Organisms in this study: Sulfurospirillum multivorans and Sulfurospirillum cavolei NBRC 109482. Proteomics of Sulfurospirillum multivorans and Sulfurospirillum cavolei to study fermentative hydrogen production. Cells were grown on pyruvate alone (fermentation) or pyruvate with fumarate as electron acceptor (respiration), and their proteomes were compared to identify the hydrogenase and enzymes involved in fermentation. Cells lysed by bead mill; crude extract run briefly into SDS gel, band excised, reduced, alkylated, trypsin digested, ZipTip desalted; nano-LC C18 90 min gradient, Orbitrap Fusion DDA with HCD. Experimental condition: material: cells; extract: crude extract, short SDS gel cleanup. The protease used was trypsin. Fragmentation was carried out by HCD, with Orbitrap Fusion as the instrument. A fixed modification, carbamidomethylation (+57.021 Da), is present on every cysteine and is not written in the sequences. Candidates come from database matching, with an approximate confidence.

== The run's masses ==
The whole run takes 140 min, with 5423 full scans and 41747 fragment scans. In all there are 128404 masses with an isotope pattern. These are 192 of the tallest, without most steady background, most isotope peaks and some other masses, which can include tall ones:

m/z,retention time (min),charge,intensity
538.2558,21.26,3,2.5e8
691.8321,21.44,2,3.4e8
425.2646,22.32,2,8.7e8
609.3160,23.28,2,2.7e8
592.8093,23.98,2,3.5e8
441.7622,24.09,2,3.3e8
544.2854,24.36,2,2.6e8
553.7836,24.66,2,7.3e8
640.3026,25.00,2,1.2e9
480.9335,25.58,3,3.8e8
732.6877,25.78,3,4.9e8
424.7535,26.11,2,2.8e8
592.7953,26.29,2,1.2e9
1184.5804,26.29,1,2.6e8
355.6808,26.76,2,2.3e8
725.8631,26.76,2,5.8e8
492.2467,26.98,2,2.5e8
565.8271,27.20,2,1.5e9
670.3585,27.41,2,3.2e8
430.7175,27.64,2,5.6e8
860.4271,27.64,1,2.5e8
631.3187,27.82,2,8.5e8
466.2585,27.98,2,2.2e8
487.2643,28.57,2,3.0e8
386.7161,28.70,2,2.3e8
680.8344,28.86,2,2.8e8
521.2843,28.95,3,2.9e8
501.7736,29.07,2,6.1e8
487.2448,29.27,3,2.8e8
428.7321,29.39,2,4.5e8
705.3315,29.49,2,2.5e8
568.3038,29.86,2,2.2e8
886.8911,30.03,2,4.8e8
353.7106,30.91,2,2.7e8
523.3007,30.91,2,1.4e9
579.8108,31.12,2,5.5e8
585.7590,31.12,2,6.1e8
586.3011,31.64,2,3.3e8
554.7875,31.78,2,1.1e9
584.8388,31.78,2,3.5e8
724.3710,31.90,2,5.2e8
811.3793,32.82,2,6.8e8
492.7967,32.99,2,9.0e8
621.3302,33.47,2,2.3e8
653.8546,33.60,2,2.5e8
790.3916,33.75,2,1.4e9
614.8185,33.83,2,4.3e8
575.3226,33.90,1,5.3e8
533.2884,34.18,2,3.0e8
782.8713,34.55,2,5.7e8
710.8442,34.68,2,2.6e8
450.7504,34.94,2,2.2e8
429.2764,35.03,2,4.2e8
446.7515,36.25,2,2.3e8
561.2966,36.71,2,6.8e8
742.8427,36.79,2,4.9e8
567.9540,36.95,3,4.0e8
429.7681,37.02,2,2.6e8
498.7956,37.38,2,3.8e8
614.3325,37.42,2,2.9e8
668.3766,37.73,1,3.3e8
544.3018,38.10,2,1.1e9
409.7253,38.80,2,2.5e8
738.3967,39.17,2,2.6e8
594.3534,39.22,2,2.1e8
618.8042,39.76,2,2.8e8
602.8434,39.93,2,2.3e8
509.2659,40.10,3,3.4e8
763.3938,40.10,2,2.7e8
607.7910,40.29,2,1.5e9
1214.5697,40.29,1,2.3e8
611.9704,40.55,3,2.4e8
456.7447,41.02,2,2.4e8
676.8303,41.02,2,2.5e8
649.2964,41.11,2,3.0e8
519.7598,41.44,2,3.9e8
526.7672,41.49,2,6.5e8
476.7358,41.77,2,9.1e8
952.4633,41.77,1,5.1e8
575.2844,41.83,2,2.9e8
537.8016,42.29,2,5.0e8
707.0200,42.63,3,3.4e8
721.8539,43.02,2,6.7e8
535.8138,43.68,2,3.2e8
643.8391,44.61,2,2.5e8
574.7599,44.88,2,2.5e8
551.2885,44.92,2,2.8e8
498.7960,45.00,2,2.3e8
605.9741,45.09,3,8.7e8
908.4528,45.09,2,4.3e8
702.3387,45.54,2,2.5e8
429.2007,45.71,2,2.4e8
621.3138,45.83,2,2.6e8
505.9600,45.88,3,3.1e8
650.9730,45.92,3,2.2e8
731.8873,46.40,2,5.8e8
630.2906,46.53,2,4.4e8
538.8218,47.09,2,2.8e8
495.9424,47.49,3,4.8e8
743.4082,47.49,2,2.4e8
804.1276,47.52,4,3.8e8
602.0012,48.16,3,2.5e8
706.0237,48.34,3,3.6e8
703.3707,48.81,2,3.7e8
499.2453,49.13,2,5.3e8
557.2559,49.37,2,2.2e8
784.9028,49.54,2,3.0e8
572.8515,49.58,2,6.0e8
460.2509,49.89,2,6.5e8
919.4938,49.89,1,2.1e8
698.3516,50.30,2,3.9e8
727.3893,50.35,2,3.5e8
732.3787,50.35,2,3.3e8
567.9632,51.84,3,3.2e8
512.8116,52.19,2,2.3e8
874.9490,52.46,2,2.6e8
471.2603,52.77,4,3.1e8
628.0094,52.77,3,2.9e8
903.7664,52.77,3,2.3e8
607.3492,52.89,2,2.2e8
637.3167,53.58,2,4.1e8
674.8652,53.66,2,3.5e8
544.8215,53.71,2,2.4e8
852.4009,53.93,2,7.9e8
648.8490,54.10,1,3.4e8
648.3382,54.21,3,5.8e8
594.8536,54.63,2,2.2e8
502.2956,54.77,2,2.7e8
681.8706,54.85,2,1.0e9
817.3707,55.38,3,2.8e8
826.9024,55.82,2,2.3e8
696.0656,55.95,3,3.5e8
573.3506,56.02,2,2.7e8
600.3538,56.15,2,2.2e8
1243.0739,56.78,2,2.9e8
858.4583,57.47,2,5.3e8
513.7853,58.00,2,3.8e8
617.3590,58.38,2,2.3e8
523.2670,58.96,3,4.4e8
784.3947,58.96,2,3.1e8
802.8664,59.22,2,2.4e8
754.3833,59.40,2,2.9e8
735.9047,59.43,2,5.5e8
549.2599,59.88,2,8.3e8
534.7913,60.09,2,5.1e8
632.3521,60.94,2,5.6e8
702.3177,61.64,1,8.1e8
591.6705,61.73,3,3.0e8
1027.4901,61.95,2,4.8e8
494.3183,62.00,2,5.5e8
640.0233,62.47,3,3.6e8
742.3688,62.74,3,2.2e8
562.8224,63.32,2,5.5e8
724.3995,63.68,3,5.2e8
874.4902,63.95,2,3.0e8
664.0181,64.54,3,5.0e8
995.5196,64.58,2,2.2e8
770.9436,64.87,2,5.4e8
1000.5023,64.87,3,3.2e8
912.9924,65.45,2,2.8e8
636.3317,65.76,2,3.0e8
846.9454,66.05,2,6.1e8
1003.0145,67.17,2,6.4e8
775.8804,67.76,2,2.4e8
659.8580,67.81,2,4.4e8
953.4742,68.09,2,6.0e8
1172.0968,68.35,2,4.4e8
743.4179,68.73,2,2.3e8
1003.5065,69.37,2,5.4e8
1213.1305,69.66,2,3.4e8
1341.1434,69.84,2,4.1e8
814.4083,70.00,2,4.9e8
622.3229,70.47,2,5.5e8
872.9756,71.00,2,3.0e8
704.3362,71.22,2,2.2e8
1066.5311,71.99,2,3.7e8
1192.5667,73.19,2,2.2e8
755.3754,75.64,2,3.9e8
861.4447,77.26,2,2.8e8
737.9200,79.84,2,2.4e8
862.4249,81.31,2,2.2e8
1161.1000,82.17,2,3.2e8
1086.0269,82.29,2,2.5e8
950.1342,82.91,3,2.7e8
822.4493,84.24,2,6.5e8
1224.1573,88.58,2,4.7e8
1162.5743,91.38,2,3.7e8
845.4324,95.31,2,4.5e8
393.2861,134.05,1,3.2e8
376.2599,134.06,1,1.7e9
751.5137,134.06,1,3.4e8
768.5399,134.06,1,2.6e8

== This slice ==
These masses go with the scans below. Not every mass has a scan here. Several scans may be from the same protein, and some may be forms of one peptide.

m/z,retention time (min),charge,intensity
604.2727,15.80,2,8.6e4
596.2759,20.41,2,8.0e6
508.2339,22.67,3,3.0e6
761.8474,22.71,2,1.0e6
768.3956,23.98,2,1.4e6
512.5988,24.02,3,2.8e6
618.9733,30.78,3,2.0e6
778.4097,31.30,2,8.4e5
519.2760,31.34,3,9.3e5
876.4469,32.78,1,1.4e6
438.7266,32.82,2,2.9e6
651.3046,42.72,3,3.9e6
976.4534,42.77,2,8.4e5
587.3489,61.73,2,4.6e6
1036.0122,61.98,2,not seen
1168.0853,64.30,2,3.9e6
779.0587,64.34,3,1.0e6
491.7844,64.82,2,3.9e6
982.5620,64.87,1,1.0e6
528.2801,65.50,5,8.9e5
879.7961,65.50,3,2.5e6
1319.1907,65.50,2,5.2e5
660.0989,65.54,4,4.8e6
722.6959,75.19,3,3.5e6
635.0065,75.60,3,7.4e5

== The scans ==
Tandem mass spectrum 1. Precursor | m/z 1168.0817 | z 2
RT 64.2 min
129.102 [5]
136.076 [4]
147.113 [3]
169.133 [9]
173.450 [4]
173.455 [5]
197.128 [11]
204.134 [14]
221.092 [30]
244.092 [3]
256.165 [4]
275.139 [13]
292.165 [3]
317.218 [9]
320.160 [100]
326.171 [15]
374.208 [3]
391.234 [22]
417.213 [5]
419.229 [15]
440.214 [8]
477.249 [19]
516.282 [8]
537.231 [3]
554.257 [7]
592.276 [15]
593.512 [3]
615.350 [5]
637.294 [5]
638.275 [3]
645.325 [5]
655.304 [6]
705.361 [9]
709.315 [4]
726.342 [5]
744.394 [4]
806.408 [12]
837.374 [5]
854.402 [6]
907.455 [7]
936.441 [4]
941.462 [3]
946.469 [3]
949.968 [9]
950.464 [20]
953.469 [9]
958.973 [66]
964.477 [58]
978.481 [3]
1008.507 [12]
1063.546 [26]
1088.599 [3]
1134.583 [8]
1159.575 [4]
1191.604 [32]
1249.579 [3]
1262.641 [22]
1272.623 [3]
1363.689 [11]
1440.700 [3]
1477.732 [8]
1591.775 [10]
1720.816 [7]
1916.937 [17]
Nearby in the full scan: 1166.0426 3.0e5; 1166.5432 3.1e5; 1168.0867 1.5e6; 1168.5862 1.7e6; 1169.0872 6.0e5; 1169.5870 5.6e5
Best hit: YGVVPVENNTAGAVGTTLDCLGK
Certainty: 0.99
Runners-up: none found
Peak annotations:
147.11 → y1
204.13 → y2
317.22 → y3
477.25 → y4
592.28 → y5
705.36 → y6
806.41 → y7
907.46 → y8
964.48 → y9
1063.55 → y10
1134.58 → y11
1191.60 → y12
1262.64 → y13
1363.69 → y14
1477.73 → y15
1591.78 → y16
1720.82 → y17
1916.94 → y19
958.97 → y19++
1008.51 → y20++
221.09 → b2
320.16 → b3
419.23 → b4
516.28 → b5
615.35 → b6
744.39 → b7
1272.62 → b13
129.10 → y1-H2O
946.47 → y9-H2O
949.97 → y19-H2O++
950.46 → y19-NH3++
292.17 → a3
391.23 → a4
1159.58 → parent-NH3++
169.13 → VP-CO internal
197.13 → VP internal
244.09 → EN internal
256.17 → GVV internal
326.17 → PVE internal
440.21 → PVEN internal
554.26 → PVENN internal
655.30 → PVENNT internal
136.08 → Imm-Y

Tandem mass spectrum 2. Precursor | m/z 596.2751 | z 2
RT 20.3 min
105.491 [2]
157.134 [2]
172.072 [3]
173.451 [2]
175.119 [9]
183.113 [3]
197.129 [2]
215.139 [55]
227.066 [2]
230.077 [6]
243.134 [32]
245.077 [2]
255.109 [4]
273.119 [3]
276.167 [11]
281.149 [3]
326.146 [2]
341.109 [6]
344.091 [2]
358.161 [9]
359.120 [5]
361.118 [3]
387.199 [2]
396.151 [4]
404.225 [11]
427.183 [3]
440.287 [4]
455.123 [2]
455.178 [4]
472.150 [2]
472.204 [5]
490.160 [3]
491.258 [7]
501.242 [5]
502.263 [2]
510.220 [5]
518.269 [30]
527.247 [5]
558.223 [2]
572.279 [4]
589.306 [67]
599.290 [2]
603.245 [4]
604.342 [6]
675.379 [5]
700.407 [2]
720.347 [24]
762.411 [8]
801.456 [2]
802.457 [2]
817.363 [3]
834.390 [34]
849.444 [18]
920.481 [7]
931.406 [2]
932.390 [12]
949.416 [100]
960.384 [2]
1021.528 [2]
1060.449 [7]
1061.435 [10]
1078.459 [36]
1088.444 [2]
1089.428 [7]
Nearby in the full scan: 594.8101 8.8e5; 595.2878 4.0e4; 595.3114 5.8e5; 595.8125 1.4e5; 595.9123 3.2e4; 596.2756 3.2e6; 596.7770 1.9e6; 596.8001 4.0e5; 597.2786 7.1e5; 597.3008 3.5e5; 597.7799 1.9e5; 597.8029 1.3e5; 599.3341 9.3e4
Best hit: IEDNMANQTR
Certainty: 0.99
Runners-up: none found
Peak annotations:
175.12 → y1
276.17 → y2
404.23 → y3
518.27 → y4
589.31 → y5
720.35 → y6
834.39 → y7
949.42 → y8
1078.46 → y9
243.13 → b2
358.16 → b3
472.20 → b4
603.25 → b5
387.20 → y3-NH3
501.24 → y4-NH3
572.28 → y5-NH3
817.36 → y7-NH3
931.41 → y8-H2O
932.39 → y8-NH3
1060.45 → y9-H2O
1061.44 → y9-NH3
455.18 → b4-NH3
215.14 → a2
227.07 → ED-H2O internal
230.08 → DN internal
245.08 → ED internal
341.11 → EDN-H2O internal
359.12 → EDN internal
361.12 → DNM internal
490.16 → EDNM internal

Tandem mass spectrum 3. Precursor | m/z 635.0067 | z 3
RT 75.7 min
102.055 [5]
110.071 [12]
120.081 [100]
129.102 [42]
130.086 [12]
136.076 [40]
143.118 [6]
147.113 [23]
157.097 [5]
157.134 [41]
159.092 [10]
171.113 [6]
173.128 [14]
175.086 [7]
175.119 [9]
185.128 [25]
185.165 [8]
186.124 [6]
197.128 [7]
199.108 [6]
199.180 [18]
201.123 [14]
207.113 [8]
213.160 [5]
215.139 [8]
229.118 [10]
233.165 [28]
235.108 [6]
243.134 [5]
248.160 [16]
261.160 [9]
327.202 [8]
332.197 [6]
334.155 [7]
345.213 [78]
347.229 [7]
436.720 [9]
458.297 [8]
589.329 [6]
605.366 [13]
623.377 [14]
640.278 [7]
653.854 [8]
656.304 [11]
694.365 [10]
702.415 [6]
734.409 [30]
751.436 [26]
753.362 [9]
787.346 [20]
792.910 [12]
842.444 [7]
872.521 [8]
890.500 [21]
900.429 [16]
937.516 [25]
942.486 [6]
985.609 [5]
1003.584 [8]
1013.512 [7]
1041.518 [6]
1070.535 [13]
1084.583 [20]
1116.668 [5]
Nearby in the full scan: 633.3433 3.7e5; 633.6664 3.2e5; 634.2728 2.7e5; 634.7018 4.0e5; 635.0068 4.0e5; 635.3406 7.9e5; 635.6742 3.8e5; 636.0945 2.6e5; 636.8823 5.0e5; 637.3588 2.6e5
Best hit: FLEEHMLLGVEFIPTK
Certainty: 0.99
Runners-up: none found
Peak annotations:
147.11 → y1
248.16 → y2
345.21 → y3
458.30 → y4
605.37 → y5
734.41 → y6
890.50 → y8
1003.58 → y9
1116.67 → y10
261.16 → b2
656.30 → b5
787.35 → b6
900.43 → b7
1013.51 → b8
1070.54 → b9
129.10 → y1-H2O
130.09 → y1-NH3
327.20 → y3-H2O
233.17 → a2
143.12 → LG-CO internal
157.10 → GV internal
171.11 → LG internal
199.11 → PT internal
201.12 → VE-CO internal
215.14 → LE-CO internal
229.12 → VE internal
243.13 → LE internal
102.06 → Imm-E
110.07 → Imm-H
120.08 → Imm-F
Likely interfering peptide: ALFWQYLVTK/2 at m/z 634.86, with b2 185.13, b3 332.20, y3 347.23, y5 623.38, y6 751.44, y7 937.52, y8 1084.58

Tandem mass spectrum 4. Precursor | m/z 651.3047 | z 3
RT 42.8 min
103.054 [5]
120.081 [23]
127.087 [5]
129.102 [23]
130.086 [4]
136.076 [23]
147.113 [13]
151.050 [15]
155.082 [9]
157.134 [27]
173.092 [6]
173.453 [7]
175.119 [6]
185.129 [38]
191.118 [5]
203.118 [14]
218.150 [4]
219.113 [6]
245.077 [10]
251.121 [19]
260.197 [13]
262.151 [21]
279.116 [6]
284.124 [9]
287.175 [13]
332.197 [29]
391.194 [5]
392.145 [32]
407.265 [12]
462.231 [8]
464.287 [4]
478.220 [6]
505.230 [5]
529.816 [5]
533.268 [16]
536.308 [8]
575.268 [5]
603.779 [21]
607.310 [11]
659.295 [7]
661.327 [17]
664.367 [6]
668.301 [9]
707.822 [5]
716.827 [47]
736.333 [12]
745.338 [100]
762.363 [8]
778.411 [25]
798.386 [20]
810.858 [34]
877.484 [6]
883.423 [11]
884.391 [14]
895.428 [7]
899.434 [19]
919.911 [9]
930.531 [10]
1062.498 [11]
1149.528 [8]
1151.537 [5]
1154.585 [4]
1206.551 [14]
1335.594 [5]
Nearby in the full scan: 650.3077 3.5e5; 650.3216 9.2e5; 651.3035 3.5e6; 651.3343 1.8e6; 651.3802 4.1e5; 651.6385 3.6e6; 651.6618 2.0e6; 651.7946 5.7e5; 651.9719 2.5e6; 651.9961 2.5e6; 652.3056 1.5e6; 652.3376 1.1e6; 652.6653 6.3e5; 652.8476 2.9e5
Best hit: IAFMGPEGSYTHQAAESR
Certainty: 0.99
Runners-up: none found
Peak annotations:
175.12 → y1
262.15 → y2
391.19 → y3
462.23 → y4
533.27 → y5
661.33 → y6
798.39 → y7
899.43 → y8
1062.50 → y9
1149.53 → y10
575.27 → y10++
1206.55 → y11
603.78 → y11++
1335.59 → y12
668.30 → y12++
716.83 → y13++
745.34 → y14++
810.86 → y15++
884.39 → y16++
919.91 → y17++
185.13 → b2
332.20 → b3
659.30 → y12-H2O++
707.82 → y13-H2O++
736.33 → y14-H2O++
157.13 → a2
127.09 → GP-CO internal
155.08 → GP internal
191.12 → AF-CO internal
219.11 → AF internal
251.12 → FM-CO internal
279.12 → FM internal
284.12 → GPE internal
120.08 → Imm-F
136.08 → Imm-Y
Likely interfering peptide: EANENKINYVNAEFVAK/3 at m/z 651.66, with y1 147.11, y2 218.15, y4 464.29, y6 664.37, y7 778.41, y8 877.48, y10 1154.59

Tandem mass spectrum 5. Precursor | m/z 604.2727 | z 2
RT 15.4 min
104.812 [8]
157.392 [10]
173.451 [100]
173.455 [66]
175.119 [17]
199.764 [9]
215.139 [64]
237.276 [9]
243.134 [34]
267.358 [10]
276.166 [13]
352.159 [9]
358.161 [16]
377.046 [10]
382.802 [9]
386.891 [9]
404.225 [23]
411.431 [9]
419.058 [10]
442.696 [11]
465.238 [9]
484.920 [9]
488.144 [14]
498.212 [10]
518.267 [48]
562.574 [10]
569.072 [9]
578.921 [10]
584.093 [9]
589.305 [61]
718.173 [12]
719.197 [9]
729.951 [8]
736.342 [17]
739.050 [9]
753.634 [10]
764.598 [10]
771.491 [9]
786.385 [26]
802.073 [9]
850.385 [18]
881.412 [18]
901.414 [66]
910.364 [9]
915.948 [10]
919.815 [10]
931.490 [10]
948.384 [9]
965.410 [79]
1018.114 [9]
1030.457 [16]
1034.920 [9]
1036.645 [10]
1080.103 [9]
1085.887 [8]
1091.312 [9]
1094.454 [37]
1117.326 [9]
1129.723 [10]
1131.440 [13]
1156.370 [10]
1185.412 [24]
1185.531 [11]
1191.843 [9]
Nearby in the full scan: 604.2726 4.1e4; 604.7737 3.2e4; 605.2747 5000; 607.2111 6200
Against scan 2, the neutral mass is about 16.00 Da heavier. Shared peaks include scan 2's b2, b3, y1, y2, y3, y4 and y5. Moved by the same mass: that scan's y6 to 736.34, y7 to 850.39, y8 to 965.41, y9 to 1094.45.
Best hit: IEDNM[+15.9949]ANQTR
Certainty: 0.99
Runners-up: none found
Peak annotations:
175.12 → y1
276.17 → y2
404.23 → y3
518.27 → y4
589.31 → y5
736.34 → y6
850.39 → y7
965.41 → y8
1094.45 → y9
243.13 → b2
358.16 → b3
786.39 → y7-CH4SO
901.41 → y8-CH4SO
948.38 → y8-NH3
1030.46 → y9-CH4SO
215.14 → a2

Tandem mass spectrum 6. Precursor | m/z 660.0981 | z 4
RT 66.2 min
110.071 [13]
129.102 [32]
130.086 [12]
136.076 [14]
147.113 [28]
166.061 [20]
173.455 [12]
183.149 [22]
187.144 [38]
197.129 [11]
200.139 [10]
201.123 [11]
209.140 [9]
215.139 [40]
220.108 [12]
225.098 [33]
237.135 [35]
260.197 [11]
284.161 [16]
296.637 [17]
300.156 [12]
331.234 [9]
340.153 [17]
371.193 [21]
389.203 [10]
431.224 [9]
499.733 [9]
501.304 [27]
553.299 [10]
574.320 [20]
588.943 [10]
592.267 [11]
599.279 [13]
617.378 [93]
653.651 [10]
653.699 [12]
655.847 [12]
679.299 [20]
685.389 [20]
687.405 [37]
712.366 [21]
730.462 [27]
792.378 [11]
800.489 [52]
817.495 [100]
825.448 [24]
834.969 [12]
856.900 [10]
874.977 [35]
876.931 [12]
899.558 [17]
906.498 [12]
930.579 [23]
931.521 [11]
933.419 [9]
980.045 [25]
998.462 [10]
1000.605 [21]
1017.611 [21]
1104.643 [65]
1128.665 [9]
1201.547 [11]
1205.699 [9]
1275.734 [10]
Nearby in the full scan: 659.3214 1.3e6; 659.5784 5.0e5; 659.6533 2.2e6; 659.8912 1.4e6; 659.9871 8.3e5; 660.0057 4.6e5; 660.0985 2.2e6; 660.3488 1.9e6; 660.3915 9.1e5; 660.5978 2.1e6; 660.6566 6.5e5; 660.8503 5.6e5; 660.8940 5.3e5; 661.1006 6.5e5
Best hit: VHSMHSPISEEKFQTVIINEALK
Certainty: 0.99
Runners-up: none found
Peak annotations:
147.11 → y1
260.20 → y2
331.23 → y3
574.32 → y5
687.41 → y6
800.49 → y7
899.56 → y8
1000.61 → y9
1128.67 → y10
1275.73 → y11
874.98 → y15++
931.52 → y16++
980.05 → y17++
653.70 → y17+++
237.14 → b2
592.27 → b5
296.64 → b5++
679.30 → b6
340.15 → b6++
129.10 → y1-H2O
130.09 → y1-NH3
209.14 → a2
655.85 → parent-NH3++++
110.07 → Imm-H
Likely interfering peptide: ITSSLSLPVVFR/2 at m/z 659.89, with b2 215.14, b4 389.20, y5 617.38, y6 730.46, y7 817.50, y8 930.58, y9 1017.61, y10 1104.64

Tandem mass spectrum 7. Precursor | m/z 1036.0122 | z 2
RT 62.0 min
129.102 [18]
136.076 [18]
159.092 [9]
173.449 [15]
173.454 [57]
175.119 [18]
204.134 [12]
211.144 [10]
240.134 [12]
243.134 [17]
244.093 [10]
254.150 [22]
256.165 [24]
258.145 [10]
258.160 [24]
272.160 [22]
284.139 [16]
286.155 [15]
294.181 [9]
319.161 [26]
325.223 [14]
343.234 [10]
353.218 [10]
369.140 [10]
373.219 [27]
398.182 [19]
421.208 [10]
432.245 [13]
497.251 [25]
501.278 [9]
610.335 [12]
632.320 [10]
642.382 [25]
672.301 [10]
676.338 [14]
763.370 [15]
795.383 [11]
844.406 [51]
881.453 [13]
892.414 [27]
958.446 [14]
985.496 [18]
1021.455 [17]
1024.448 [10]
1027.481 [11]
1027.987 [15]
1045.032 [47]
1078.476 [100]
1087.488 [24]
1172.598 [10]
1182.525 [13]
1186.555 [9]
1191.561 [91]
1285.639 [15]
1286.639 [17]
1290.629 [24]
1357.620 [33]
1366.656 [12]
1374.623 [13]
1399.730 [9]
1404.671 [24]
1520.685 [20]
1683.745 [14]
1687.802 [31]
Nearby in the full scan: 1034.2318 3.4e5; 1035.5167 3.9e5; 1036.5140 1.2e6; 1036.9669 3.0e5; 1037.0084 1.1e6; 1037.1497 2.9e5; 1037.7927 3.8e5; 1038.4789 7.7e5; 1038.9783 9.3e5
Best hit: WVEQEINSVNDNPLIDGK with an M+1 precursor
Certainty: 0.90
Runners-up: none found
Peak annotations:
204.13 → y2
319.16 → y3
432.25 → y4
642.38 → y6
985.50 → y9
1285.64 → y12
286.16 → b2
672.30 → b5
129.10 → y1-H2O
258.16 → a2
159.09 → Imm-W
1286.64 → y12 isotope

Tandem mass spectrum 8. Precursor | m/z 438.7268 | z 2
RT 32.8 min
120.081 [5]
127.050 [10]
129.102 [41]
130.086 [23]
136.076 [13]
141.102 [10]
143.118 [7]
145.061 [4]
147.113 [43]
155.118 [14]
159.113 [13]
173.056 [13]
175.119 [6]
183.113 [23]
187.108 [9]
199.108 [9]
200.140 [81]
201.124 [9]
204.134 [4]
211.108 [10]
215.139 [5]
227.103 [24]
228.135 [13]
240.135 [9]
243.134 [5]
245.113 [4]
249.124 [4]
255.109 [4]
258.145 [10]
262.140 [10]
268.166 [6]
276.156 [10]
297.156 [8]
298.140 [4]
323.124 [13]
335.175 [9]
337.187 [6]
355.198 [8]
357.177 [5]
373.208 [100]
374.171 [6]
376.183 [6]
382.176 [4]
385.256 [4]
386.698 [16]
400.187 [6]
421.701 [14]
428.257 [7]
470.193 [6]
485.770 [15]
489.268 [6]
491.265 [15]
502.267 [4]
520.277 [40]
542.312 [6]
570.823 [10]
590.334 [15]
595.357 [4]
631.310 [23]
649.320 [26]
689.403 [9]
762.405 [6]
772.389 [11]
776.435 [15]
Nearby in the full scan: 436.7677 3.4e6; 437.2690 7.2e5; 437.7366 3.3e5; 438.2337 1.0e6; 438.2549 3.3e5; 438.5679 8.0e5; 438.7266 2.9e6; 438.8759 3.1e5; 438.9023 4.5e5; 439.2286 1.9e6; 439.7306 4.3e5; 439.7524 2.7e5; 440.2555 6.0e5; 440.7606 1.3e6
Best hit: NLEFPEK
Certainty: 0.99
Runners-up: none found
Peak annotations:
147.11 → y1
276.16 → y2
373.21 → y3
520.28 → y4
649.32 → y5
762.41 → y6
228.14 → b2
357.18 → b3
129.10 → y1-H2O
130.09 → y1-NH3
258.15 → y2-H2O
355.20 → y3-H2O
502.27 → y4-H2O
631.31 → y5-H2O
211.11 → b2-NH3
200.14 → a2
199.11 → PE-CO internal
215.14 → LE-CO internal
227.10 → PE internal
243.13 → LE internal
374.17 → EFP internal
120.08 → Imm-F
Likely interfering peptide: VSVVGVGMK/2 at m/z 438.25, with b2 187.11, y3 335.18, y5 491.27, y6 590.33, y7 689.40, y8 776.44

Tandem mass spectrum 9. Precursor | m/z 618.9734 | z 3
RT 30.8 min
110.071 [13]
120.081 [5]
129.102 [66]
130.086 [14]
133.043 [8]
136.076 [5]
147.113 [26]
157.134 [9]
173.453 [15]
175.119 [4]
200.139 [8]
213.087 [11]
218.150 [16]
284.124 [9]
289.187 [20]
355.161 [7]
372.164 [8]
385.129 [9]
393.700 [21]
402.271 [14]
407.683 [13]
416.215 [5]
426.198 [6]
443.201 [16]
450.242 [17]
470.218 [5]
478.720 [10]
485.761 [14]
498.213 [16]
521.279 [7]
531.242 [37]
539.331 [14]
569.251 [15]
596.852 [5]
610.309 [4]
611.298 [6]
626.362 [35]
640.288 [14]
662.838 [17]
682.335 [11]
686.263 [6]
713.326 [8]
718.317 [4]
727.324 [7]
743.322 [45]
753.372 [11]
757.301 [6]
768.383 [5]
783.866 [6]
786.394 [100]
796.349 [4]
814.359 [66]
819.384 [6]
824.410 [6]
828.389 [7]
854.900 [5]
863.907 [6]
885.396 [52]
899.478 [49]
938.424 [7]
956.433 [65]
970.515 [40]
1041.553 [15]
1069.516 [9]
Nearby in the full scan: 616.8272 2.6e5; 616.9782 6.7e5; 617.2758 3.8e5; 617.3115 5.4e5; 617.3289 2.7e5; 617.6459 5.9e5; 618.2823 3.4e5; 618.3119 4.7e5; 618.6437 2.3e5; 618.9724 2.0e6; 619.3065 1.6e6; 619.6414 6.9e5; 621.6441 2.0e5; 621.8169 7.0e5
Best hit: KASEDPDAAAICSHIAAK
Certainty: 0.99
Runners-up: none found
Peak annotations:
147.11 → y1
218.15 → y2
289.19 → y3
402.27 → y4
539.33 → y5
626.36 → y6
786.39 → y7
393.70 → y7++
899.48 → y8
450.24 → y8++
970.52 → y9
485.76 → y9++
1041.55 → y10
521.28 → y10++
662.84 → y13++
828.39 → y16++
863.91 → y17++
200.14 → b2
416.22 → b4
531.24 → b5
743.32 → b7
372.16 → b7++
814.36 → b8
407.68 → b8++
885.40 → b9
443.20 → b9++
956.43 → b10
478.72 → b10++
1069.52 → b11
727.32 → b14++
783.87 → b15++
819.38 → b16++
854.90 → b17++
129.10 → y1-H2O
130.09 → y1-NH3
768.38 → y7-H2O
796.35 → b8-H2O
938.42 → b10-H2O
718.32 → b14-H2O++
213.09 → DP internal
284.12 → PDA internal
355.16 → PDAA internal
385.13 → CSH internal
426.20 → PDAAA internal
498.21 → ICSH internal
110.07 → Imm-H
133.04 → Imm-C(cam)

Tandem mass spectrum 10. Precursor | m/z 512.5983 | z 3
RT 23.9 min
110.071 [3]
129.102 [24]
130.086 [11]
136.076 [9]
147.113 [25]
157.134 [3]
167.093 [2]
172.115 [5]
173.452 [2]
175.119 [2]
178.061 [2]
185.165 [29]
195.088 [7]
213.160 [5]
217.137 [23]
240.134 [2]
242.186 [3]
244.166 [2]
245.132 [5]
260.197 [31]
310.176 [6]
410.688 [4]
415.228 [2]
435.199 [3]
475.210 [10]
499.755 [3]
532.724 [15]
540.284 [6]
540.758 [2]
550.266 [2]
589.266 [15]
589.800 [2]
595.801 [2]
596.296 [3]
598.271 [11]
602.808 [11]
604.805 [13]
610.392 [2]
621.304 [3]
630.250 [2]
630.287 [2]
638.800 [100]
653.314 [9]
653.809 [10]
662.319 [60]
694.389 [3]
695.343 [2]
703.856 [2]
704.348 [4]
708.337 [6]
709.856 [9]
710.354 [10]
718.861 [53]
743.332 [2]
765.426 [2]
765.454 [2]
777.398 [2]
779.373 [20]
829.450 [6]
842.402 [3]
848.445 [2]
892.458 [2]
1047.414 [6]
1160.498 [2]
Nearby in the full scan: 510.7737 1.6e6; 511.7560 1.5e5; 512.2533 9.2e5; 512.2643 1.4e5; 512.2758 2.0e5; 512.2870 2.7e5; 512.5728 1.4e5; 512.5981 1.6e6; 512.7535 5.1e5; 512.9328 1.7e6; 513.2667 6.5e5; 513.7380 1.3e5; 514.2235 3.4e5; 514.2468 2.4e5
Best hit: VIDENRDRYDIK
Certainty: 0.99
Runners-up: none found
Peak annotations:
147.11 → y1
260.20 → y2
694.39 → y5
540.28 → y8++
604.81 → y9++
662.32 → y10++
718.86 → y11++
213.16 → b2
842.40 → b7
499.76 → b8++
638.80 → b10++
695.34 → b11++
129.10 → y1-H2O
130.09 → y1-NH3
242.19 → y2-H2O
595.80 → y9-H2O++
596.30 → y9-NH3++
653.31 → y10-H2O++
653.81 → y10-NH3++
709.86 → y11-H2O++
310.18 → b3-H2O
710.35 → b6-NH3
630.29 → b10-NH3++
185.17 → a2
435.20 → DRY internal
136.08 → Imm-Y
Likely interfering peptide: MIASAASNMK/2 at m/z 512.25, with b2 245.13, y5 550.27, y6 621.30, y7 708.34, y8 779.37, y9 892.46

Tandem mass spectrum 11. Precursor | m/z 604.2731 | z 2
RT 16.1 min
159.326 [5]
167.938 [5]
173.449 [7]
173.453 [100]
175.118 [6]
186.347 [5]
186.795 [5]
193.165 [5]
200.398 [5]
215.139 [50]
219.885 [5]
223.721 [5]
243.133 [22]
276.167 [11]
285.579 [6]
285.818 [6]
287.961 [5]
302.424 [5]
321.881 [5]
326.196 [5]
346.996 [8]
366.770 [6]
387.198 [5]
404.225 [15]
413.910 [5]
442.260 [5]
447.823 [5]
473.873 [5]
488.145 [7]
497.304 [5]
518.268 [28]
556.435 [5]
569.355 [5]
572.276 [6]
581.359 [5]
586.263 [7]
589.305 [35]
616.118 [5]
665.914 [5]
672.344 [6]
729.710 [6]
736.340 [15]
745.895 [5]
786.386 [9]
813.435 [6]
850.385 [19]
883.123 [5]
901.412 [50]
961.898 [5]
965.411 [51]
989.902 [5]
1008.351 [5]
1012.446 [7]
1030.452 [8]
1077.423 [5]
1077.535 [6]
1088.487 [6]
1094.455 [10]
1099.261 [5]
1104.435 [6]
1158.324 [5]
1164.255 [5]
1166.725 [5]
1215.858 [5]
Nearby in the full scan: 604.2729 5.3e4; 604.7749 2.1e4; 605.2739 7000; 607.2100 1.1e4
The same precursor as scan 5. Recurring here: scan 5's y2, y3, y4, y5, y6, y7, y8 and y9.
Best hit: IEDNM[+15.9949]ANQTR
Certainty: 0.99
Runners-up: none found
Peak annotations:
175.12 → y1
276.17 → y2
404.23 → y3
518.27 → y4
589.31 → y5
736.34 → y6
850.39 → y7
965.41 → y8
1094.46 → y9
243.13 → b2
387.20 → y3-NH3
572.28 → y5-NH3
672.34 → y6-CH4SO
786.39 → y7-CH4SO
901.41 → y8-CH4SO
1030.45 → y9-CH4SO
1077.42 → y9-NH3
215.14 → a2

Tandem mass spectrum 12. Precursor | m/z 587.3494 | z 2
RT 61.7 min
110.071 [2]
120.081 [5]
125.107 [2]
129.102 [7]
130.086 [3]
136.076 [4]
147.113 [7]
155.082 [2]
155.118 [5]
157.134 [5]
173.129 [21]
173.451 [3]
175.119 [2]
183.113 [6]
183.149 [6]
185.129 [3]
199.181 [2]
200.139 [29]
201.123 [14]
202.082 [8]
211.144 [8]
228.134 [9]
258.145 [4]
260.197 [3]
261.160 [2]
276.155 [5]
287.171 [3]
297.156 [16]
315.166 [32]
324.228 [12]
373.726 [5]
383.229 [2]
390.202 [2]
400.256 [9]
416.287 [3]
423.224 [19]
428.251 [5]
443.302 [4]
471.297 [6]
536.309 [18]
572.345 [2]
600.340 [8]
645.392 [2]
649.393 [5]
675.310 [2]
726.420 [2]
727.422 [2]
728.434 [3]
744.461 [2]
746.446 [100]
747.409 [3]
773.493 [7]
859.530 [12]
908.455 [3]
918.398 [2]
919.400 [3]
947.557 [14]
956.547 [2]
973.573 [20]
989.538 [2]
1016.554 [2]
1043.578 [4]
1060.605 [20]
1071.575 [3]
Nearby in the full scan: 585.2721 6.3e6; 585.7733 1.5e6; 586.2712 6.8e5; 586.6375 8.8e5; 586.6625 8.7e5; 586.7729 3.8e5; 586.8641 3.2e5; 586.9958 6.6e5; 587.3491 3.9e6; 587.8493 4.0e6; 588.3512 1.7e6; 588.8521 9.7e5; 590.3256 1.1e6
Best hit: LSNLPILFEK
Certainty: 0.99
Runners-up: none found
Peak annotations:
147.11 → y1
276.16 → y2
423.22 → y3
536.31 → y4
649.39 → y5
746.45 → y6
373.73 → y6++
859.53 → y7
973.57 → y8
1060.61 → y9
201.12 → b2
315.17 → b3
428.25 → b4
129.10 → y1-H2O
130.09 → y1-NH3
258.15 → y2-H2O
728.43 → y6-H2O
956.55 → y8-NH3
1043.58 → y9-NH3
183.11 → b2-H2O
297.16 → b3-H2O
173.13 → a2
287.17 → a3
400.26 → a4
183.15 → LP-CO internal
200.14 → NL-CO internal
202.08 → SN internal
211.14 → LP internal
228.13 → NL internal
261.16 → LF internal
324.23 → LPI internal
390.20 → LFE internal
471.30 → PILF internal
600.34 → PILFE internal
120.08 → Imm-F

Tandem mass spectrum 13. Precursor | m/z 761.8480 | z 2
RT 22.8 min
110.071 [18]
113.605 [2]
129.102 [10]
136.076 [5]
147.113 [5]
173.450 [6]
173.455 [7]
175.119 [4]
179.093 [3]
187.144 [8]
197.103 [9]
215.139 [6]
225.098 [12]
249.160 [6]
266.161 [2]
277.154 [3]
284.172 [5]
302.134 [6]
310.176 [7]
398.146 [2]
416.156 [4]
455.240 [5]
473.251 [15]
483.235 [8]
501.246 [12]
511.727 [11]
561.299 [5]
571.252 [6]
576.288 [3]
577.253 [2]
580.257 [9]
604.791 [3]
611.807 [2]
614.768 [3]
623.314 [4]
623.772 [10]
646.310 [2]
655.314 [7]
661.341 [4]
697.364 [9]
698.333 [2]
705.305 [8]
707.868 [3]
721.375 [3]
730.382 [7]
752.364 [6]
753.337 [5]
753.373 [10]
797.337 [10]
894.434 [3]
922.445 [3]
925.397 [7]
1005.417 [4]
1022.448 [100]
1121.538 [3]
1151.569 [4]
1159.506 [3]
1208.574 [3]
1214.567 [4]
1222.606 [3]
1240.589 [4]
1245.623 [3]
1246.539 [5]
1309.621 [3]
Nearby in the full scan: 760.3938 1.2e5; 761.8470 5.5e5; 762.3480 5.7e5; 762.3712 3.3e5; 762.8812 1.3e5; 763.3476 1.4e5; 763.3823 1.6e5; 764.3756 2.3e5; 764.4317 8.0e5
Best hit: IYSHPQGYNQCR
Certainty: 0.99
Runners-up: none found
Peak annotations:
175.12 → y1
577.25 → y4
797.34 → y6
925.40 → y7
1022.45 → y8
511.73 → y8++
1159.51 → y9
580.26 → y9++
1246.54 → y10
623.77 → y10++
705.31 → y11++
277.15 → b2
501.25 → b4
1005.42 → y8-NH3
614.77 → y10-H2O++
483.24 → b4-H2O
249.16 → a2
473.25 → a4
753.34 → parent-NH3++
197.10 → SH-CO internal
225.10 → SH internal
110.07 → Imm-H
136.08 → Imm-Y

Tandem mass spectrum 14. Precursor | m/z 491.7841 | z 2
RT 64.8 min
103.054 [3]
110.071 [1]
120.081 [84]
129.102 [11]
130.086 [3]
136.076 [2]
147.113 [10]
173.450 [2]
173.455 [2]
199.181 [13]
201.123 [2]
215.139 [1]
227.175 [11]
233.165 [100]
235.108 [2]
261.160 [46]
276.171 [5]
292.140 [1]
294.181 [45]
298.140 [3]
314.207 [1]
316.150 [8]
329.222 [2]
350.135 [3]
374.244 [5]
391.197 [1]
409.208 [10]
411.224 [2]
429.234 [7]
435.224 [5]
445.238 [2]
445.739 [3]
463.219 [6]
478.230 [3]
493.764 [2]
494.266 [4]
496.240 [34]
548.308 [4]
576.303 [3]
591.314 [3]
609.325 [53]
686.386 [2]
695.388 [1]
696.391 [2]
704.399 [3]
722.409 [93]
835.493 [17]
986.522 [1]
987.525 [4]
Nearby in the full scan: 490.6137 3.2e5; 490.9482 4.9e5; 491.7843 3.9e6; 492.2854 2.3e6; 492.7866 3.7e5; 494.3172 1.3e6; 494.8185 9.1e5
Best hit: FLILSDFK
Certainty: 0.99
Runners-up: none found
Peak annotations:
147.11 → y1
294.18 → y2
409.21 → y3
496.24 → y4
609.33 → y5
722.41 → y6
835.49 → y7
261.16 → b2
374.24 → b3
129.10 → y1-H2O
130.09 → y1-NH3
276.17 → y2-H2O
391.20 → y3-H2O
478.23 → y4-H2O
591.31 → y5-H2O
704.40 → y6-H2O
233.17 → a2
199.18 → LI-CO internal
201.12 → LS internal
227.18 → LI internal
298.14 → LSD-H2O internal
314.21 → ILS internal
316.15 → LSD internal
350.14 → SDF internal
429.23 → ILSD internal
463.22 → LSDF internal
120.08 → Imm-F

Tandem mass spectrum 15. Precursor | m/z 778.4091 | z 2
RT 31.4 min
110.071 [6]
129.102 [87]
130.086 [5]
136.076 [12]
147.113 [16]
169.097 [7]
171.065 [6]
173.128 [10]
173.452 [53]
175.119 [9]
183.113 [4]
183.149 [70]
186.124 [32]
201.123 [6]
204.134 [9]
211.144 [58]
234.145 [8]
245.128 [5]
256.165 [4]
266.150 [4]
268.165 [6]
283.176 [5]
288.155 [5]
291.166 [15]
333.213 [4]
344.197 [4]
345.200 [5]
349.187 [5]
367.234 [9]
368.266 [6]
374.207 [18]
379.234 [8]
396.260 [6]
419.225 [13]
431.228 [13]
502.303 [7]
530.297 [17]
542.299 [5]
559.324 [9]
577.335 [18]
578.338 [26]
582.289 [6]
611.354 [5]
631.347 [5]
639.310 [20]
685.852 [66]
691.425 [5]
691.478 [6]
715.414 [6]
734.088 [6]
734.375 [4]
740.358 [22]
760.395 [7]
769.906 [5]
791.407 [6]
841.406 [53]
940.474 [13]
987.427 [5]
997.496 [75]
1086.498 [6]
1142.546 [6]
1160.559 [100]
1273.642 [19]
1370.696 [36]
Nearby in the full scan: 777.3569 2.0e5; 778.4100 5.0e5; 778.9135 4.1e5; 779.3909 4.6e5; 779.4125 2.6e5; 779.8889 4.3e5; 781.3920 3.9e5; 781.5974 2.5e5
Best hit: GKPIYGVTTGYGASGK
Certainty: 0.99
Runners-up: none found
Peak annotations:
147.11 → y1
204.13 → y2
291.17 → y3
419.23 → y5
582.29 → y6
639.31 → y7
740.36 → y8
841.41 → y9
940.47 → y10
997.50 → y11
1160.56 → y12
1273.64 → y13
1370.70 → y14
685.85 → y14++
186.12 → b2
283.18 → b3
396.26 → b4
559.32 → b5
715.41 → b7
129.10 → y1-H2O
130.09 → y1-NH3
344.20 → y4-H2O
1142.55 → y12-H2O
169.10 → b2-NH3
266.15 → b3-NH3
379.23 → b4-NH3
542.30 → b5-NH3
368.27 → a4
173.13 → VT-CO internal
183.11 → VT-H2O internal
183.15 → PI-CO internal
201.12 → VT internal
211.14 → PI internal
374.21 → PIY internal
431.23 → PIYG internal
502.30 → KPIY internal
530.30 → PIYGV internal
631.35 → PIYGVT internal
136.08 → Imm-Y

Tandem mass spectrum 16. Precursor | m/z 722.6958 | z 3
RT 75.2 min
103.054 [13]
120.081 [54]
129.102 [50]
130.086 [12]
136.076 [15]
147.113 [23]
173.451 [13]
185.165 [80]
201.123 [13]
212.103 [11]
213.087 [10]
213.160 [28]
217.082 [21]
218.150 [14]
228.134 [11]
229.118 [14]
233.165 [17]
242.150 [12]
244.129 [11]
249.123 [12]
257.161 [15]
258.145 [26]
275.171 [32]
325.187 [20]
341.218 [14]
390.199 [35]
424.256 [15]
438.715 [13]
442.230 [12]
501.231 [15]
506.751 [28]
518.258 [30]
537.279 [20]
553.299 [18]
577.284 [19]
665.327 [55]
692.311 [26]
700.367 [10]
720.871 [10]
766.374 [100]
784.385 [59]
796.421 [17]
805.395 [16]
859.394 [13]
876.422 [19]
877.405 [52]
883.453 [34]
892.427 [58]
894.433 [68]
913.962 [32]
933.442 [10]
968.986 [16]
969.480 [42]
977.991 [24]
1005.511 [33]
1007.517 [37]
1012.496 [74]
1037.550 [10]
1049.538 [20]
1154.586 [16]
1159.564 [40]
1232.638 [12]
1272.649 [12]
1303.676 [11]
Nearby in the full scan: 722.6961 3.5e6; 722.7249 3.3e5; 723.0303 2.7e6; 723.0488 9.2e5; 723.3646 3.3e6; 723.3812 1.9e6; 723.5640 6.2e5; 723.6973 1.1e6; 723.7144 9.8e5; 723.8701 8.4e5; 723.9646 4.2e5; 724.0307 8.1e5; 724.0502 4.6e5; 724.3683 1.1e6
Best hit: TDDKPGGLVEFLQTFQDQK
Certainty: 0.99
Runners-up: none found
Peak annotations:
147.11 → y1
275.17 → y2
390.20 → y3
518.26 → y4
665.33 → y5
766.37 → y6
894.43 → y7
1007.52 → y8
1154.59 → y9
217.08 → b2
784.39 → b8
883.45 → b9
442.23 → b9++
1012.50 → b10
506.75 → b10++
1159.56 → b11
1272.65 → b12
129.10 → y1-H2O
130.09 → y1-NH3
257.16 → y2-H2O
258.15 → y2-NH3
501.23 → y4-NH3
876.42 → y7-H2O
877.41 → y7-NH3
438.72 → y7-H2O++
201.12 → VE-CO internal
212.10 → PGG internal
228.13 → GGL internal
229.12 → VE internal
242.15 → LQ internal
244.13 → DK internal
249.12 → TF internal
325.19 → PGGL internal
424.26 → PGGLV internal
553.30 → PGGLVE internal
120.08 → Imm-F
Likely interfering peptide: LVQAEVSHANILSIDTEEAK/3 at m/z 723.05, with b2 213.16, y2 218.15, b3 341.22, y5 577.28, y6 692.31, y7 805.40, y8 892.43, y9 1005.51, b10 1049.54, y11 1232.64, y12 1303.68

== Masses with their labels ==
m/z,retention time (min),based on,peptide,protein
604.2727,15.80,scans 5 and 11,IEDNM[+15.9949]ANQTR,pheA
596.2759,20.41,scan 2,IEDNMANQTR,pheA
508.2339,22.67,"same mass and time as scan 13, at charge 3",IYSHPQGYNQCR,pheA
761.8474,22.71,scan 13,IYSHPQGYNQCR,pheA
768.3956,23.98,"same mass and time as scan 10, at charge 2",VIDENRDRYDIK,pheA
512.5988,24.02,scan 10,VIDENRDRYDIK,pheA
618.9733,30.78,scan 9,KASEDPDAAAICSHIAAK,pheA
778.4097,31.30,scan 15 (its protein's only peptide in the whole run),GKPIYGVTTGYGASGK,hutH (rests on one peptide)
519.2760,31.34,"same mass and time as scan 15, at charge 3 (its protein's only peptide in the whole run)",GKPIYGVTTGYGASGK,hutH (rests on one peptide)
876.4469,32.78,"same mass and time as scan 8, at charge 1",NLEFPEK,pheA
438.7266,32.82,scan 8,NLEFPEK,pheA
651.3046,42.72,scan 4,IAFMGPEGSYTHQAAESR,pheA
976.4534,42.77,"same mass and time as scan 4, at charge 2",IAFMGPEGSYTHQAAESR,pheA
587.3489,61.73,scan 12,LSNLPILFEK,pheA
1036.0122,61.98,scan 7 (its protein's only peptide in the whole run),WVEQEINSVNDNPLIDGK with an M+1 precursor,hutH (rests on one peptide)
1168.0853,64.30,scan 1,YGVVPVENNTAGAVGTTLDCLGK,pheA
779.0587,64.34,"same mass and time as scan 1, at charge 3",YGVVPVENNTAGAVGTTLDCLGK,pheA
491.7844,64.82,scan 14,FLILSDFK,pheA
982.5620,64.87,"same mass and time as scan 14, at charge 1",FLILSDFK,pheA
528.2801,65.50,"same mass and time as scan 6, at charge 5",VHSMHSPISEEKFQTVIINEALK,proX
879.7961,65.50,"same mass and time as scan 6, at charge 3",VHSMHSPISEEKFQTVIINEALK,proX
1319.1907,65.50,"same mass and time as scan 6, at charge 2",VHSMHSPISEEKFQTVIINEALK,proX
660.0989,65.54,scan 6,VHSMHSPISEEKFQTVIINEALK,proX
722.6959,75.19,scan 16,TDDKPGGLVEFLQTFQDQK,pheA
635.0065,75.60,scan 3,FLEEHMLLGVEFIPTK,pheA

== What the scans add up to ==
- Scans 1, 2, 3, 4, 5, 8, 9, 10, 11, 12, 13, 14 and 16: 11 peptides of Bifunctional chorismate mutase/prephenate dehydratase (pheA, A0AA86ALC0). These scans cover residues 82-106, 133-155, 185-196, 198-213, 221-266, 281-299 and 335-346 of its 355 residues.
- Scans 7 and 15: 2 peptides of Histidine ammonia-lyase (hutH, A0AA86APR0). These scans cover residues 47-62 and 308-325 of its 506 residues.